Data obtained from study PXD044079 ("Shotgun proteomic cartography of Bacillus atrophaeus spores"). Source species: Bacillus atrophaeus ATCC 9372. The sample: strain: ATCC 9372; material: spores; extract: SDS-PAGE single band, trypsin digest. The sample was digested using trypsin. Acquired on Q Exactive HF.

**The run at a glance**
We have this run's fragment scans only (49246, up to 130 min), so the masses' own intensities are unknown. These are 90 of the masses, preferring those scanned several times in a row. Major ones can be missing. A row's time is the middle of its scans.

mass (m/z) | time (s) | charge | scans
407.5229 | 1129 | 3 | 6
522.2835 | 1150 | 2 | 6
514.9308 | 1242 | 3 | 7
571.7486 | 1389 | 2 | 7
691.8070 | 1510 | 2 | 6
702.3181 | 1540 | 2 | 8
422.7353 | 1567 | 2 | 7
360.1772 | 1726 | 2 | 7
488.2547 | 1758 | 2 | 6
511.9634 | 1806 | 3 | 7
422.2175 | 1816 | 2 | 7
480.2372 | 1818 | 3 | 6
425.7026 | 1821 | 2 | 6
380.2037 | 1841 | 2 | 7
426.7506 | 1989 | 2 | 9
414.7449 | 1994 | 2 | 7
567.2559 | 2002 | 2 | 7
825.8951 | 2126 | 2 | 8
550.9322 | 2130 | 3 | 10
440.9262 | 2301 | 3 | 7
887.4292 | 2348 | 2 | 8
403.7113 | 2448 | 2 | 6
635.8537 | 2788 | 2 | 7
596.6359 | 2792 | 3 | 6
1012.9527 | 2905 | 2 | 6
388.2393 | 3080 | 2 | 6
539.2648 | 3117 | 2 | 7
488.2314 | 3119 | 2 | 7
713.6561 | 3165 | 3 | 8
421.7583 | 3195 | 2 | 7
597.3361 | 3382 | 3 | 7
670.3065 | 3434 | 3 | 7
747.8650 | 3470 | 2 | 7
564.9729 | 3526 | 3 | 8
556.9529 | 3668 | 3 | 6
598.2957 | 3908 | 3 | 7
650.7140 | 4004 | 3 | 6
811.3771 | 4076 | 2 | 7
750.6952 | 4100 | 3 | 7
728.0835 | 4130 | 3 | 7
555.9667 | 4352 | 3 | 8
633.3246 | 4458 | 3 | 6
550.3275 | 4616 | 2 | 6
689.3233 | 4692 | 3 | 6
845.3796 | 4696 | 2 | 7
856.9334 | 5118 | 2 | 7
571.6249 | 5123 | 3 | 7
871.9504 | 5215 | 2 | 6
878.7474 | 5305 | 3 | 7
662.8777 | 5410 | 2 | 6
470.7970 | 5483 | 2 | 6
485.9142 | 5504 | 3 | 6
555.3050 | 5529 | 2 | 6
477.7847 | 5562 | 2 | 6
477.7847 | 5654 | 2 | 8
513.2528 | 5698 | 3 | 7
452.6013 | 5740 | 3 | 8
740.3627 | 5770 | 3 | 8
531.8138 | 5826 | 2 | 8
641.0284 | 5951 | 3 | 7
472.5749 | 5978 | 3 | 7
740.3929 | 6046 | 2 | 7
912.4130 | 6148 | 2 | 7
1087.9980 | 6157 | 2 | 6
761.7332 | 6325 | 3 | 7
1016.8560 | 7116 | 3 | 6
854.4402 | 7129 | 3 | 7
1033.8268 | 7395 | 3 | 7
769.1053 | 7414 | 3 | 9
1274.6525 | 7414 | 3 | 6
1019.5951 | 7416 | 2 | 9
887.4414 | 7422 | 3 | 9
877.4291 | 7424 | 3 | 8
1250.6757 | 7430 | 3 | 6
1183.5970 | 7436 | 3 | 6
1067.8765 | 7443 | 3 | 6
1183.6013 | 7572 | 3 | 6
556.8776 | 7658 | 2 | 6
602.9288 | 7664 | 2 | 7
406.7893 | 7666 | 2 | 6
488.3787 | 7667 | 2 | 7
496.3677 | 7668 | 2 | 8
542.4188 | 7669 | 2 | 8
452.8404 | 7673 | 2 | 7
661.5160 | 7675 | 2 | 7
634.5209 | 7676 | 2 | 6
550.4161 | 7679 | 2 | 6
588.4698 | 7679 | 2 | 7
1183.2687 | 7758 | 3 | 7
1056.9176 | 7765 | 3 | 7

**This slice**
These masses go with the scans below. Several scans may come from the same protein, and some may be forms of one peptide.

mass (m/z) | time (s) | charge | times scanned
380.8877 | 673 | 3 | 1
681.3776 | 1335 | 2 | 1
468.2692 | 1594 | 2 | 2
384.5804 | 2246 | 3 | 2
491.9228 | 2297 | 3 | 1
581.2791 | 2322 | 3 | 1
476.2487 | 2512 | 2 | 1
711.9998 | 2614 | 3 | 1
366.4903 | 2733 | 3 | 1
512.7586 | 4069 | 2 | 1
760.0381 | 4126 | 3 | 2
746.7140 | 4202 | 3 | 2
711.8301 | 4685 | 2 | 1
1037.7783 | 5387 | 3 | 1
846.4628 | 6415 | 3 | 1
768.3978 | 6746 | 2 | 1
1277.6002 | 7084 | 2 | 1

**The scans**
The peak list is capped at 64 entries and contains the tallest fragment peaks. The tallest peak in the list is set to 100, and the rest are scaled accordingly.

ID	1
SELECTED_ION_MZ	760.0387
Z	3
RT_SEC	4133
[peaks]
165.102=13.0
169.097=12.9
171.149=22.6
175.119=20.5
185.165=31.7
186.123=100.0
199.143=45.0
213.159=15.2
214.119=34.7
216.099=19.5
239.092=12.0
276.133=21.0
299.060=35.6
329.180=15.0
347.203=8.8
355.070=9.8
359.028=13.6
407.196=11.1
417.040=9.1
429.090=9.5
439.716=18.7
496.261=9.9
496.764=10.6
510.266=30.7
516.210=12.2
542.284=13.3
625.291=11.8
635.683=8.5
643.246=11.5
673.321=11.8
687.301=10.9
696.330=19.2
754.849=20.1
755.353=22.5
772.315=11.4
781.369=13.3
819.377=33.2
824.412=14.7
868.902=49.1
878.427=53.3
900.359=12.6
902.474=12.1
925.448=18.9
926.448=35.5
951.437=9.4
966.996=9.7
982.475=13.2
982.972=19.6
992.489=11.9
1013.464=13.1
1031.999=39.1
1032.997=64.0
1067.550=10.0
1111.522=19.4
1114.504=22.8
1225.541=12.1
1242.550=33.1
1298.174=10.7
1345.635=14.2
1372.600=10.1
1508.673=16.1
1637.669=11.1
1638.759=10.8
Suggested sequence: NVTNLVEYDYDKKADAYTR (prob. 99%)
Source protein: Lipoprotein (BATR1942_00815, A0ABM5LTM9)
Assigned peaks: y1 at 175.119; a2 at 186.123; b2 at 214.119; int(TNL) at 329.180; y4 at 510.266; b5 at 542.284; y5 at 625.291; y11^2 at 673.321; y6 at 696.330; y12^2 at 754.849; y12^2 isotope at 755.353; y13^2 at 819.377; y7 at 824.412; y14^2 at 868.902; y15^2 at 925.448; y16^2 at 982.475; y16^2 isotope at 982.972; y17^2 at 1032.997; y9 at 1067.550; y11 at 1345.635; y12 at 1508.673

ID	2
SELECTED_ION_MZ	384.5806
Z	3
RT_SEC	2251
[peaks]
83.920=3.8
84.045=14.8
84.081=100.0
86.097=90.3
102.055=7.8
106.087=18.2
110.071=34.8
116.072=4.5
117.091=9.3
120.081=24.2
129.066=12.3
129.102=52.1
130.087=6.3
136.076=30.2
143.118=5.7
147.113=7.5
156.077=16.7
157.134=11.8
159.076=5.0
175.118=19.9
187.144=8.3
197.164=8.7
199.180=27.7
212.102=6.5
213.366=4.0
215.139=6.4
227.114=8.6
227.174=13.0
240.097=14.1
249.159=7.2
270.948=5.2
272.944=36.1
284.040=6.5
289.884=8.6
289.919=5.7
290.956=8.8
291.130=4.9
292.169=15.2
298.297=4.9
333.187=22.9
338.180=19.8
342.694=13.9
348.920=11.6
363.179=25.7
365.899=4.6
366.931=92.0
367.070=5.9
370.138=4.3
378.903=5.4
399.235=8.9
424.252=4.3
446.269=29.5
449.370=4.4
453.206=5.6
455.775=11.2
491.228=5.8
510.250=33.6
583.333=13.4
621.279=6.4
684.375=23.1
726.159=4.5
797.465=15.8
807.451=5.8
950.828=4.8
Suggested sequence: KLILTHISAR (prob. 99%)
Source protein: Ribonuclease Z (rnz, A0ABM5LYM2)
Assigned peaks: immonium K-NH3 at 84.081; immonium L/I at 86.097; immonium H at 110.071; y1 at 175.118; y5^2 at 292.169; y3 at 333.187; int(HIS) at 338.180; y6^2 at 342.694; p-NH3^3 at 378.903; y7^2 at 399.235; y4 at 446.269; y8^2 at 455.775; y5 at 583.333; y6 at 684.375; y7 at 797.465

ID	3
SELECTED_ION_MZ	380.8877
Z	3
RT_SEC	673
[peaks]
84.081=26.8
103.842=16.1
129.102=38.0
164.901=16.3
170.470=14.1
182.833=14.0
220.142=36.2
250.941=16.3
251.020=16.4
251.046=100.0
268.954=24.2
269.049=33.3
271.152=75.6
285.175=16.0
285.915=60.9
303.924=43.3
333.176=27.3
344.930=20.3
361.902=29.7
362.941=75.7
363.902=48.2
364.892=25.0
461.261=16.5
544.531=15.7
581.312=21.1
Suggested sequence: RNPVNVKGEK (prob. 90%)
Source protein: succinate dehydrogenase (sdhB, A0ABM5LZN8)
Assigned peaks: immonium K-NH3 at 84.081; y1-H2O at 129.102; b2 at 271.152; y3 at 333.176; b5 at 581.312

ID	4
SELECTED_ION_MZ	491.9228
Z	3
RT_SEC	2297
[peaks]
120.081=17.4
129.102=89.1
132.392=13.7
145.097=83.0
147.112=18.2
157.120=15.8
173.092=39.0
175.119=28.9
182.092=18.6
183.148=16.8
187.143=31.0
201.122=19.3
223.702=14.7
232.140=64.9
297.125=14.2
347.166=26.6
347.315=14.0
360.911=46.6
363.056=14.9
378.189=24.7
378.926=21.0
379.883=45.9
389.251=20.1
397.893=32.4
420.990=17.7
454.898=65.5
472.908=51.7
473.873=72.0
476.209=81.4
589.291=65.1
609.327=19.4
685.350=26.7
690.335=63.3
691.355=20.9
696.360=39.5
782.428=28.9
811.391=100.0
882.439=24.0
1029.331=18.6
Suggested sequence: IKQGEEVTLEDGR (prob. 99%)
Source protein: Ribonuclease Z (rnz, A0ABM5LYM2)
Assigned peaks: y1 at 175.119; y2 at 232.140; y3 at 347.166; y4 at 476.209; y5 at 589.291; b6 at 685.350; y6 at 690.335

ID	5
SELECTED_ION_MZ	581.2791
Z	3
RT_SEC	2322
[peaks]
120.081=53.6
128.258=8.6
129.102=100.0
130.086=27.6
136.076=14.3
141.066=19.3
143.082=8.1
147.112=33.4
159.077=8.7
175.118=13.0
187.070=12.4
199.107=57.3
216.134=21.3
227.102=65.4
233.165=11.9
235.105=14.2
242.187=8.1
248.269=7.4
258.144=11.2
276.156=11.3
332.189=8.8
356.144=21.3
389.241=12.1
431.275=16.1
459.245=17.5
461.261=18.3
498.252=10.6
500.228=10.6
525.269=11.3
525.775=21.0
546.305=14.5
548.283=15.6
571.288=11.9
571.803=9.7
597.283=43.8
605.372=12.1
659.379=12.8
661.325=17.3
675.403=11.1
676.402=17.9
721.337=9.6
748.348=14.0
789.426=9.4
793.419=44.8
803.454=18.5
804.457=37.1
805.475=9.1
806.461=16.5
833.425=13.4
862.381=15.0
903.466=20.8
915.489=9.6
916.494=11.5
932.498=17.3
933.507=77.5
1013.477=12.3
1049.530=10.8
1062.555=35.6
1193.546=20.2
Suggested sequence: ADFSKPPHNSYTSYK (prob. 99%)
Source protein: Lipoprotein (BATR1942_00815, A0ABM5LTM9)
Assigned peaks: immonium F at 120.081; y1-H2O at 129.102; y1-NH3 at 130.086; immonium Y at 136.076; y1 at 147.112; a2 at 159.077; b2 at 187.070; y3^2 at 199.107; y4 at 498.252; y8^2 at 500.228; y10^2 at 597.283; y5 at 661.325; y6 at 748.348; y7 at 862.381; y10 at 1193.546

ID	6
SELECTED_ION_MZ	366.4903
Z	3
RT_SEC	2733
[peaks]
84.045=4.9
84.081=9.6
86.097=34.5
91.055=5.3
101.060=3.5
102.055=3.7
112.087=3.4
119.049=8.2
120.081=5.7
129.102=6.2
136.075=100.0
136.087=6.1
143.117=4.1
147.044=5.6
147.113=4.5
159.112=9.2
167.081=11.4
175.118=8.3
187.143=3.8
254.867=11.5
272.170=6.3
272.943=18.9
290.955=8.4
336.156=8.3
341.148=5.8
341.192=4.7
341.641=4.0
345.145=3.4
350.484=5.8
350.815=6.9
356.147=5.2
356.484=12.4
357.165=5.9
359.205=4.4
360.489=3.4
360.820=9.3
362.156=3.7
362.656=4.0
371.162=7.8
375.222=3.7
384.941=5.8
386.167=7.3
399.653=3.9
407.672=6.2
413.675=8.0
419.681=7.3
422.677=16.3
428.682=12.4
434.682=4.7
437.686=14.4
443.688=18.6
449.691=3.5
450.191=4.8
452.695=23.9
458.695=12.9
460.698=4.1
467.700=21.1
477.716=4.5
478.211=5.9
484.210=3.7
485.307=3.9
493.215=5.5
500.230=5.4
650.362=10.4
Suggested sequence: no peptide assigned

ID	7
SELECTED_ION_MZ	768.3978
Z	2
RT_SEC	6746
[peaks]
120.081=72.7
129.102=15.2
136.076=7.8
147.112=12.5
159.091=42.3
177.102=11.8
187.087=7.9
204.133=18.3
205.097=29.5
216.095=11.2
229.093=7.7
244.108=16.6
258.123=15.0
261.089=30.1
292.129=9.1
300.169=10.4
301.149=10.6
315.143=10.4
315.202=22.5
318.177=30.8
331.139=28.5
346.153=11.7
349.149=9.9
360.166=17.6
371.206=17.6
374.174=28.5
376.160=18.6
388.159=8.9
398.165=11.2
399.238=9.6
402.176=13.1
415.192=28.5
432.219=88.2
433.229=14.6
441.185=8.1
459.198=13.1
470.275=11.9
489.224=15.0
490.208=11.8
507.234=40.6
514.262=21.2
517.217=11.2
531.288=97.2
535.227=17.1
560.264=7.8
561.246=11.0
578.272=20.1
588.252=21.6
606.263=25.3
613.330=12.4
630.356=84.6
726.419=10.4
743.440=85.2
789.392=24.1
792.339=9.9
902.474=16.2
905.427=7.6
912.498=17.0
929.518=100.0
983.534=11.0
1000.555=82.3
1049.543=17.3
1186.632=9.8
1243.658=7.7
Suggested sequence: FGSGWAWLVVNNGK via the M+1 peak (prob. 90%)
Source protein: Superoxide dismutase (BATR1942_10825, A0ABM5LYY9)
Assigned peaks: immonium F at 120.081; y1-H2O at 129.102; y1 at 147.112; immonium W at 159.091; a2 at 177.102; b2-H2O at 187.087; y2 at 204.133; b2 at 205.097; int(NN) at 229.093; int(GW) at 244.108; int(WA) at 258.123; b3 at 292.129; int(WL) at 300.169; y3-NH3 at 301.149; int(GWA) at 315.143; y3 at 318.177; b4-H2O at 331.139; b4 at 349.149; int(AWL) at 371.206; int(GSGW) at 388.159; int(WLV) at 399.238; int(SGWA) at 402.176; y4-NH3 at 415.192; y4 at 432.219; int(AWLV) at 470.275; a5 at 507.234; y5-NH3 at 514.262; b5-H2O at 517.217; y5 at 531.288; b5 at 535.227; a6 at 578.272; b6-H2O at 588.252; b6 at 606.263; y6-NH3 at 613.330; y6 at 630.356; y7-NH3 at 726.419; y7 at 743.440; b7 at 792.339; b8 at 905.427; y8-NH3 at 912.498; y8 at 929.518; y9-NH3 at 983.534; y9 at 1000.555; y10 at 1186.632; y11 at 1243.658

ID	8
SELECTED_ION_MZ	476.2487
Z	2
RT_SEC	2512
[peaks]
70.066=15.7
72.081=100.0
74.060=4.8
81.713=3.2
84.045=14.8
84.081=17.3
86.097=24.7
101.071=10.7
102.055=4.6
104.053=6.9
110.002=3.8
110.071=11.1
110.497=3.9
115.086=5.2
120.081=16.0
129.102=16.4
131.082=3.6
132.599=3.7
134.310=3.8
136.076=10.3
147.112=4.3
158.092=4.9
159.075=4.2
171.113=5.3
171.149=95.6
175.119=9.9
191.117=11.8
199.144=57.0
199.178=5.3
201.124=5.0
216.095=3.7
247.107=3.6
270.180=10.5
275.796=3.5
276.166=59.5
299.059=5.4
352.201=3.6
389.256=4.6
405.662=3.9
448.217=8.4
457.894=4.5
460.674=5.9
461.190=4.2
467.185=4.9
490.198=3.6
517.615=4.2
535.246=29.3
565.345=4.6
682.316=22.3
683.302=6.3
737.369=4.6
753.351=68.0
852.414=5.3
Suggested sequence: VVAFSGDTR (prob. 99%)
Source protein: Ribonuclease Z (rnz, A0ABM5LYM2)
Assigned peaks: immonium V at 72.081; immonium T at 74.060; immonium F at 120.081; y1-NH3 at 158.092; int(VA) at 171.113; a2 at 171.149; y1 at 175.119; b2 at 199.144; y4-NH3^2 at 216.095; b3 at 270.180; y2 at 276.166; y4 at 448.217; y5 at 535.246; y6 at 682.316; y7 at 753.351; y8 at 852.414

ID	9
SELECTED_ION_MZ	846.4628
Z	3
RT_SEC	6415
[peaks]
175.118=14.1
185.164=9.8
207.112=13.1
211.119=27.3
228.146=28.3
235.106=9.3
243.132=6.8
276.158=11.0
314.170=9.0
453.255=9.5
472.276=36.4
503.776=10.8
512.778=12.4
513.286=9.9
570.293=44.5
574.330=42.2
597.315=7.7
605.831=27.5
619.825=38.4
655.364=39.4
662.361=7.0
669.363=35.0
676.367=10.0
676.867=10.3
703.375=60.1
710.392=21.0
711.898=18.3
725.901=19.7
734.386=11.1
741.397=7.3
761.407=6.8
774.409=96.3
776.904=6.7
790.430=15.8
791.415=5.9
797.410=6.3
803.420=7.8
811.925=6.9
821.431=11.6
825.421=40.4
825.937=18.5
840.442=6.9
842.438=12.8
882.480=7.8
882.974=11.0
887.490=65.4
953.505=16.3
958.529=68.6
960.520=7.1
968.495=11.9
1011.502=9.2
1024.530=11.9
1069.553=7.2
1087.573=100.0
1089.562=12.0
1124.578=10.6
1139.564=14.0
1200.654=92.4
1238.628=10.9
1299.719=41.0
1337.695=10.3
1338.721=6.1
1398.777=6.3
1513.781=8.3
Suggested sequence: ARPQSGLDKADVVIEALAEGQITR (prob. 99%)
Source protein: Lipoprotein (BATR1942_00815, A0ABM5LTM9)
Assigned peaks: y1 at 175.118; b2-NH3 at 211.119; b2 at 228.146; int(IE) at 243.132; int(DVV) at 314.170; b4 at 453.255; b10-H2O^2 at 503.776; b10^2 at 512.778; b11^2 at 570.293; y5 at 574.330; b6 at 597.315; b12^2 at 619.825; b13^2 at 669.363; y6 at 703.375; b7 at 710.392; b14^2 at 725.901; y7 at 774.409; b15^2 at 790.430; b8 at 825.421; b16^2 at 825.937; p-H2O^3 at 840.442; b17^2 at 882.480; b17^2 isotope at 882.974; y8 at 887.490; b9 at 953.505; y9 at 958.529; y10-H2O at 1069.553; y10 at 1087.573; b11 at 1139.564; y11 at 1200.654; b12 at 1238.628; y12 at 1299.719; b13 at 1337.695; y13 at 1398.777

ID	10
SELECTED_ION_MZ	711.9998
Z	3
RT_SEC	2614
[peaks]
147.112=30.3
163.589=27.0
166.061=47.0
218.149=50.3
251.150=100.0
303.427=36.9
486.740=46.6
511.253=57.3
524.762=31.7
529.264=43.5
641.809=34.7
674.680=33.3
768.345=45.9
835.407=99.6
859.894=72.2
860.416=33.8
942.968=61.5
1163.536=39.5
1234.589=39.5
Suggested sequence: GDDKLAHDYFHSTTEQAAK (prob. 90%)
Source protein: Ribonuclease Z (rnz, A0ABM5LYM2)
Assigned peaks: y1 at 147.112; y2 at 218.149; y9^2 at 486.740; b5-H2O at 511.253; b5 at 529.264; y11^2 at 641.809; y8 at 835.407; y15^2 at 859.894

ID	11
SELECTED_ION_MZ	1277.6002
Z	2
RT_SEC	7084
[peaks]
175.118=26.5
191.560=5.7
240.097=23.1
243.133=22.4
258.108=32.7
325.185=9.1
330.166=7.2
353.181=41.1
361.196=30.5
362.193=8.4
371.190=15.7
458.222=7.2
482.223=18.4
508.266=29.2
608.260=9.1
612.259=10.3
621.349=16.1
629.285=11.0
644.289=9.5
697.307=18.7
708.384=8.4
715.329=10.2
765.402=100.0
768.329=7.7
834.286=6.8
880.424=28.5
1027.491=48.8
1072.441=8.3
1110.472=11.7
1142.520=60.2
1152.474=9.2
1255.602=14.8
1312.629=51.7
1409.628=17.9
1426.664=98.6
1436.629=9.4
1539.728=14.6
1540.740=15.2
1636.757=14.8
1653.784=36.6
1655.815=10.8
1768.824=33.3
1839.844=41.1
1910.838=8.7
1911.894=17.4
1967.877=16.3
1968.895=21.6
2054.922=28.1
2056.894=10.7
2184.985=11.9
Suggested sequence: EQLESGAADNINGLDFDGSLFWR (prob. 99%)
Source protein: Lipoprotein (BATR1942_00815, A0ABM5LTM9)
Assigned peaks: y1 at 175.118; b2-H2O at 240.097; int(LE) at 243.133; b2 at 258.108; int(LES) at 330.166; b3-H2O at 353.181; y2 at 361.196; b3 at 371.190; int(QLES) at 458.222; b4-H2O at 482.223; y3 at 508.266; y4 at 621.349; b6 at 644.289; b7-H2O at 697.307; y5 at 708.384; b7 at 715.329; y6 at 765.402; y7 at 880.424; y8 at 1027.491; y9 at 1142.520; y10 at 1255.602; y11 at 1312.629; y12-NH3 at 1409.628; y12 at 1426.664; y13 at 1539.728; y13 isotope at 1540.740; y14-NH3 at 1636.757; y14 at 1653.784; y15 at 1768.824; y16 at 1839.844; y18 at 1967.877; y18 isotope at 1968.895; y19 at 2054.922

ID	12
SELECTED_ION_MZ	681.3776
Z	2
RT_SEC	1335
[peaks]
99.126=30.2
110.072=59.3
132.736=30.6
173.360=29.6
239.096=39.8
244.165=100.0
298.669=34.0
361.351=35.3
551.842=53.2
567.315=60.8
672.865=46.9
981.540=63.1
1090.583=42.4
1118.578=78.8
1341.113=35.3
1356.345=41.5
Suggested sequence: RPVAVVMNNHPK (prob. 60%)
Source protein: Lipoprotein (BATR1942_00815, A0ABM5LTM9), if the peptide is right
Assigned peaks: immonium H at 110.072; y2 at 244.165; p-NH3^2 at 672.865; b9 at 981.540; b10 at 1118.578

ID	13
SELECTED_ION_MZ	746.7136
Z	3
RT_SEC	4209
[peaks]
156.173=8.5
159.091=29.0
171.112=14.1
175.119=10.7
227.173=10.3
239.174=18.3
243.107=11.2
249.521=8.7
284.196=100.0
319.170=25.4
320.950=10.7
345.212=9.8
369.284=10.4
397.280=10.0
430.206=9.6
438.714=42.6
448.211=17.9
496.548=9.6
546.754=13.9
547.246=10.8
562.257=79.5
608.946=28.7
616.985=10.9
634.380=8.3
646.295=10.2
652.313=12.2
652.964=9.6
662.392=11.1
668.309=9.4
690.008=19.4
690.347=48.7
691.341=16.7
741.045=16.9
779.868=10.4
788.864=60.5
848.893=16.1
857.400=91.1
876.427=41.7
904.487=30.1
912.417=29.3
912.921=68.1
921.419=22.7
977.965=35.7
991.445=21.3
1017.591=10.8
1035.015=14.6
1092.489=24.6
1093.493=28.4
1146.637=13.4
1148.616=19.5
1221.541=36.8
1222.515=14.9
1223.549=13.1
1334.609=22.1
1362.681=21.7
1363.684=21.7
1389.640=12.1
Suggested sequence: GLLIQHGNAIETDWKNESGR (prob. 99%)
Source protein: Lipoprotein (BATR1942_00815, A0ABM5LTM9)
Assigned peaks: immonium W at 159.091; b2 at 171.112; y1 at 175.119; int(LL) at 227.173; int(GNA) at 243.107; b3 at 284.196; y3 at 319.170; a4 at 369.284; b4 at 397.280; y4-H2O at 430.206; y7^2 at 438.714; y4 at 448.211; y9^2 at 546.754; y5 at 562.257; y17^3 at 652.313; b6 at 662.392; y18^3 at 690.008; y6 at 690.347; p-NH3^3 at 741.045; y14-H2O^2 at 779.868; y14^2 at 788.864; y15-NH3^2 at 848.893; y15^2 at 857.400; y7 at 876.427; b9 at 904.487; y16-H2O^2 at 912.417; y16-NH3^2 at 912.921; y16^2 at 921.419; y17^2 at 977.965; y8 at 991.445; b10 at 1017.591; y9 at 1092.489; y9 isotope at 1093.493; b11 at 1146.637; y10 at 1221.541; y11 at 1334.609; b13 at 1362.681; b13 isotope at 1363.684

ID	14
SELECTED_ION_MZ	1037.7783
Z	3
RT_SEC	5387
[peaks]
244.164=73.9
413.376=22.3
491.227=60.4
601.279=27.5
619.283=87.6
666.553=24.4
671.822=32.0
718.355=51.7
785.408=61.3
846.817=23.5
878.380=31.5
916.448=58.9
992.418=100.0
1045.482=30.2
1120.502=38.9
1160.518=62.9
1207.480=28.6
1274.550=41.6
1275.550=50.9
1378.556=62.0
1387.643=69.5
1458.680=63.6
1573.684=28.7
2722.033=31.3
Suggested sequence: SDRLEALMEDGGLADC[Carbamidomethyl]GNSQNC[Carbamidomethyl]VQSC[Carbamidomethyl]PK (prob. 99%)
Source protein: succinate dehydrogenase (sdhB, A0ABM5LZN8)
Assigned peaks: y2 at 244.164; y4 at 491.227; y5-H2O at 601.279; y5 at 619.283; y6 at 718.355; b7 at 785.408; y7 at 878.380; b8 at 916.448; y8 at 992.418; b9 at 1045.482; b10 at 1160.518; b12 at 1274.550; b12 isotope at 1275.550; y12 at 1378.556; b13 at 1387.643; b14 at 1458.680; b15 at 1573.684

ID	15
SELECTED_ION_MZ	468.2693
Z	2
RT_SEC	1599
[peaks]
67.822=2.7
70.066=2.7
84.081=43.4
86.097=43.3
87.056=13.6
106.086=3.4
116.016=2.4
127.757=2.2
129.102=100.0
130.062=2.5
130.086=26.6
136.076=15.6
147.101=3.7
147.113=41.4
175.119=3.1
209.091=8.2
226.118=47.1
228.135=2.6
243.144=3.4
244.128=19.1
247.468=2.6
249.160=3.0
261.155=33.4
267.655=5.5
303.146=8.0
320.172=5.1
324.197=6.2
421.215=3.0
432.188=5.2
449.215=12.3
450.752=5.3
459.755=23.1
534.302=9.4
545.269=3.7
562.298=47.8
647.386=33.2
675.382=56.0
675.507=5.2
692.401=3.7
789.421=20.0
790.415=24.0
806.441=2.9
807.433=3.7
Suggested sequence: YRELINK (prob. 99%)
Source protein: Small ribosomal subunit protein uS15 (rpsO, A0ABM5LWG2)
Assigned peaks: immonium K-NH3 at 84.081; immonium L/I at 86.097; immonium N at 87.056; y1-H2O at 129.102; y1-NH3 at 130.086; immonium Y at 136.076; y1 at 147.113; int(IN) at 228.135; y2-H2O at 243.144; y2-NH3 at 244.128; y2 at 261.155; b2-NH3 at 303.146; b2 at 320.172; a3 at 421.215; b3-NH3 at 432.188; b3 at 449.215; p-NH3^2 at 459.755; a4 at 534.302; b4-NH3 at 545.269; b4 at 562.298; a5 at 647.386; b5 at 675.382; b6 at 789.421

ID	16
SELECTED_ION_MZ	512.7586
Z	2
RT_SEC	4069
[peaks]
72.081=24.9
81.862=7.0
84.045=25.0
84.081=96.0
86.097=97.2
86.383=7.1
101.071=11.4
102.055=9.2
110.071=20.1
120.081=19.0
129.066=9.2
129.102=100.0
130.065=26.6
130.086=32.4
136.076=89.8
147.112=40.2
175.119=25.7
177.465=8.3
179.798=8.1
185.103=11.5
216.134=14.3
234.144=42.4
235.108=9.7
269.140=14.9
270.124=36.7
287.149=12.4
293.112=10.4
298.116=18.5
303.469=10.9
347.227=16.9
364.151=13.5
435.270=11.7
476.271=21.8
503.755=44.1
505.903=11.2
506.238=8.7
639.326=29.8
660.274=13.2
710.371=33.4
Suggested sequence: QWAYELSK (prob. 99%)
Source protein: succinate dehydrogenase (sdhB, A0ABM5LZN8)
Assigned peaks: immonium E-H2O at 84.045; immonium K-NH3 at 84.081; immonium L/I at 86.097; a1 at 101.071; immonium E at 102.055; y1-H2O at 129.102; y1-NH3 at 130.086; immonium Y at 136.076; y1 at 147.112; y2-H2O at 216.134; y2 at 234.144; int(AY) at 235.108; a2 at 287.149; int(YE) at 293.112; b2-NH3 at 298.116; y3 at 347.227; int(AYE) at 364.151; y4 at 476.271; p-H2O^2 at 503.755; b5-H2O at 660.274; y6 at 710.371

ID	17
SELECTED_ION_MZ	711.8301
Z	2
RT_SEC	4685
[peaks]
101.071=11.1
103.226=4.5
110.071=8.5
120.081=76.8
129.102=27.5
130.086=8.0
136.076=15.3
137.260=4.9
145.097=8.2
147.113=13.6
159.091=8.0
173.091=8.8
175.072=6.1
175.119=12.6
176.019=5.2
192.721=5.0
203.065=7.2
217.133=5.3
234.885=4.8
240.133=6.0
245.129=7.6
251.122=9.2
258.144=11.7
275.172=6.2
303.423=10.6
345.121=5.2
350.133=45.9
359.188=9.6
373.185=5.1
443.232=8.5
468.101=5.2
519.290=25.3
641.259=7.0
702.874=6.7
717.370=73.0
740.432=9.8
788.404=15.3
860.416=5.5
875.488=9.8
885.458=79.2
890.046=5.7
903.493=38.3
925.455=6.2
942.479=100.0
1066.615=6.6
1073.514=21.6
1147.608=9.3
Suggested sequence: SDFMGPAPMSQVR (prob. 99%)
Source protein: succinate dehydrogenase (sdhB, A0ABM5LZN8)
Assigned peaks: immonium Q at 101.071; immonium F at 120.081; a2 at 175.072; y1 at 175.119; b2 at 203.065; b3 at 350.133; y6^2 at 359.188; y8^2 at 443.232; y6 at 717.370; y7 at 788.404; y8 at 885.458; y9-NH3 at 925.455; y9 at 942.479; y10 at 1073.514
Likely also present: LREVELYPFQK (2+, m/z 711.39): y1 at 147.113; y2 at 275.172; y4 at 519.290; b6 at 740.432; b7 at 903.493; b9 at 1147.608

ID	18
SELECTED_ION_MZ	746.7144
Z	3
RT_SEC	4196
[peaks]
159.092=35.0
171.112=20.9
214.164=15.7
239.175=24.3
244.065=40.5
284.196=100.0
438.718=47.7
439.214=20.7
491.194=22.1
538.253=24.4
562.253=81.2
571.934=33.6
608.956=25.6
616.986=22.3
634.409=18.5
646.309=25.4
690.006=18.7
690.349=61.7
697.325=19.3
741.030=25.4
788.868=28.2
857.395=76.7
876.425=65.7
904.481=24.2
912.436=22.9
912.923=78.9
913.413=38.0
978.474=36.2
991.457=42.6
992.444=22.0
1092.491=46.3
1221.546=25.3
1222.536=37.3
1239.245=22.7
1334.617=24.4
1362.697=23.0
Same precursor as scan 13 and at about the same time. The peaks in common include scan 13's y7, y7^2, y8, y10, y11, y14^2, y15^2 and y18^3.
Suggested sequence: GLLIQHGNAIETDWKNESGR (prob. 99%)
Source protein: Lipoprotein (BATR1942_00815, A0ABM5LTM9)
Assigned peaks: immonium W at 159.092; b2 at 171.112; b3 at 284.196; y7^2 at 438.718; y5 at 562.253; y18^3 at 690.006; y6 at 690.349; p-NH3^3 at 741.030; y14^2 at 788.868; y15^2 at 857.395; y7 at 876.425; y8 at 991.457; y10 at 1221.546; y11 at 1334.617; b13 at 1362.697

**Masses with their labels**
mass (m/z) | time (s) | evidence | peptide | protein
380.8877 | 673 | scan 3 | RNPVNVKGEK | sdhB
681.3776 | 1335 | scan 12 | RPVAVVMNNHPK (uncertain) | Lipoprotein (A0ABM5LTM9), if the peptide is right
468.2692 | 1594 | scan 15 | YRELINK | rpsO
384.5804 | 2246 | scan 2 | KLILTHISAR | rnz
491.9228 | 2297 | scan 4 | IKQGEEVTLEDGR | rnz
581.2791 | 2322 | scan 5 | ADFSKPPHNSYTSYK | Lipoprotein (A0ABM5LTM9)
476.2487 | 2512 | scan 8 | VVAFSGDTR | rnz
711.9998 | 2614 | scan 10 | GDDKLAHDYFHSTTEQAAK | rnz
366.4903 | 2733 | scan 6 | unassigned | -
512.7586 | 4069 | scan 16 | QWAYELSK | sdhB
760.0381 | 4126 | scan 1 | NVTNLVEYDYDKKADAYTR | Lipoprotein (A0ABM5LTM9)
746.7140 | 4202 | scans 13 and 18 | GLLIQHGNAIETDWKNESGR | Lipoprotein (A0ABM5LTM9)
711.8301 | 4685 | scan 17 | SDFMGPAPMSQVR | sdhB
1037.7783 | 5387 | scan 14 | SDRLEALMEDGGLADC[Carbamidomethyl]GNSQNC[Carbamidomethyl]VQSC[Carbamidomethyl]PK | sdhB
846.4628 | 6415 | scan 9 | ARPQSGLDKADVVIEALAEGQITR | Lipoprotein (A0ABM5LTM9)
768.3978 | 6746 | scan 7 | FGSGWAWLVVNNGK via the M+1 peak | Superoxide dismutase (A0ABM5LYY9)
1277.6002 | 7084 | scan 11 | EQLESGAADNINGLDFDGSLFWR | Lipoprotein (A0ABM5LTM9)

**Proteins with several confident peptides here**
- Scans 1, 5, 9, 11, 13 and 18: 5 peptides of Lipoprotein (BATR1942_00815, A0ABM5LTM9). These scans cover residues 62-85, 130-167, 211-229 and 276-295 of its 331 residues. Scan 12 may belong here too.
- Scans 2, 4, 8 and 10: 4 peptides of Ribonuclease Z (rnz, A0ABM5LYM2). These scans cover residues 177-189, 205-213, 237-255 and 264-273 of its 308 residues.
- Scans 3, 14, 16 and 17: 4 peptides of succinate dehydrogenase (sdhB, A0ABM5LZN8). These scans cover residues 45-54, 147-154, 172-184 and 197-224 of its 253 residues.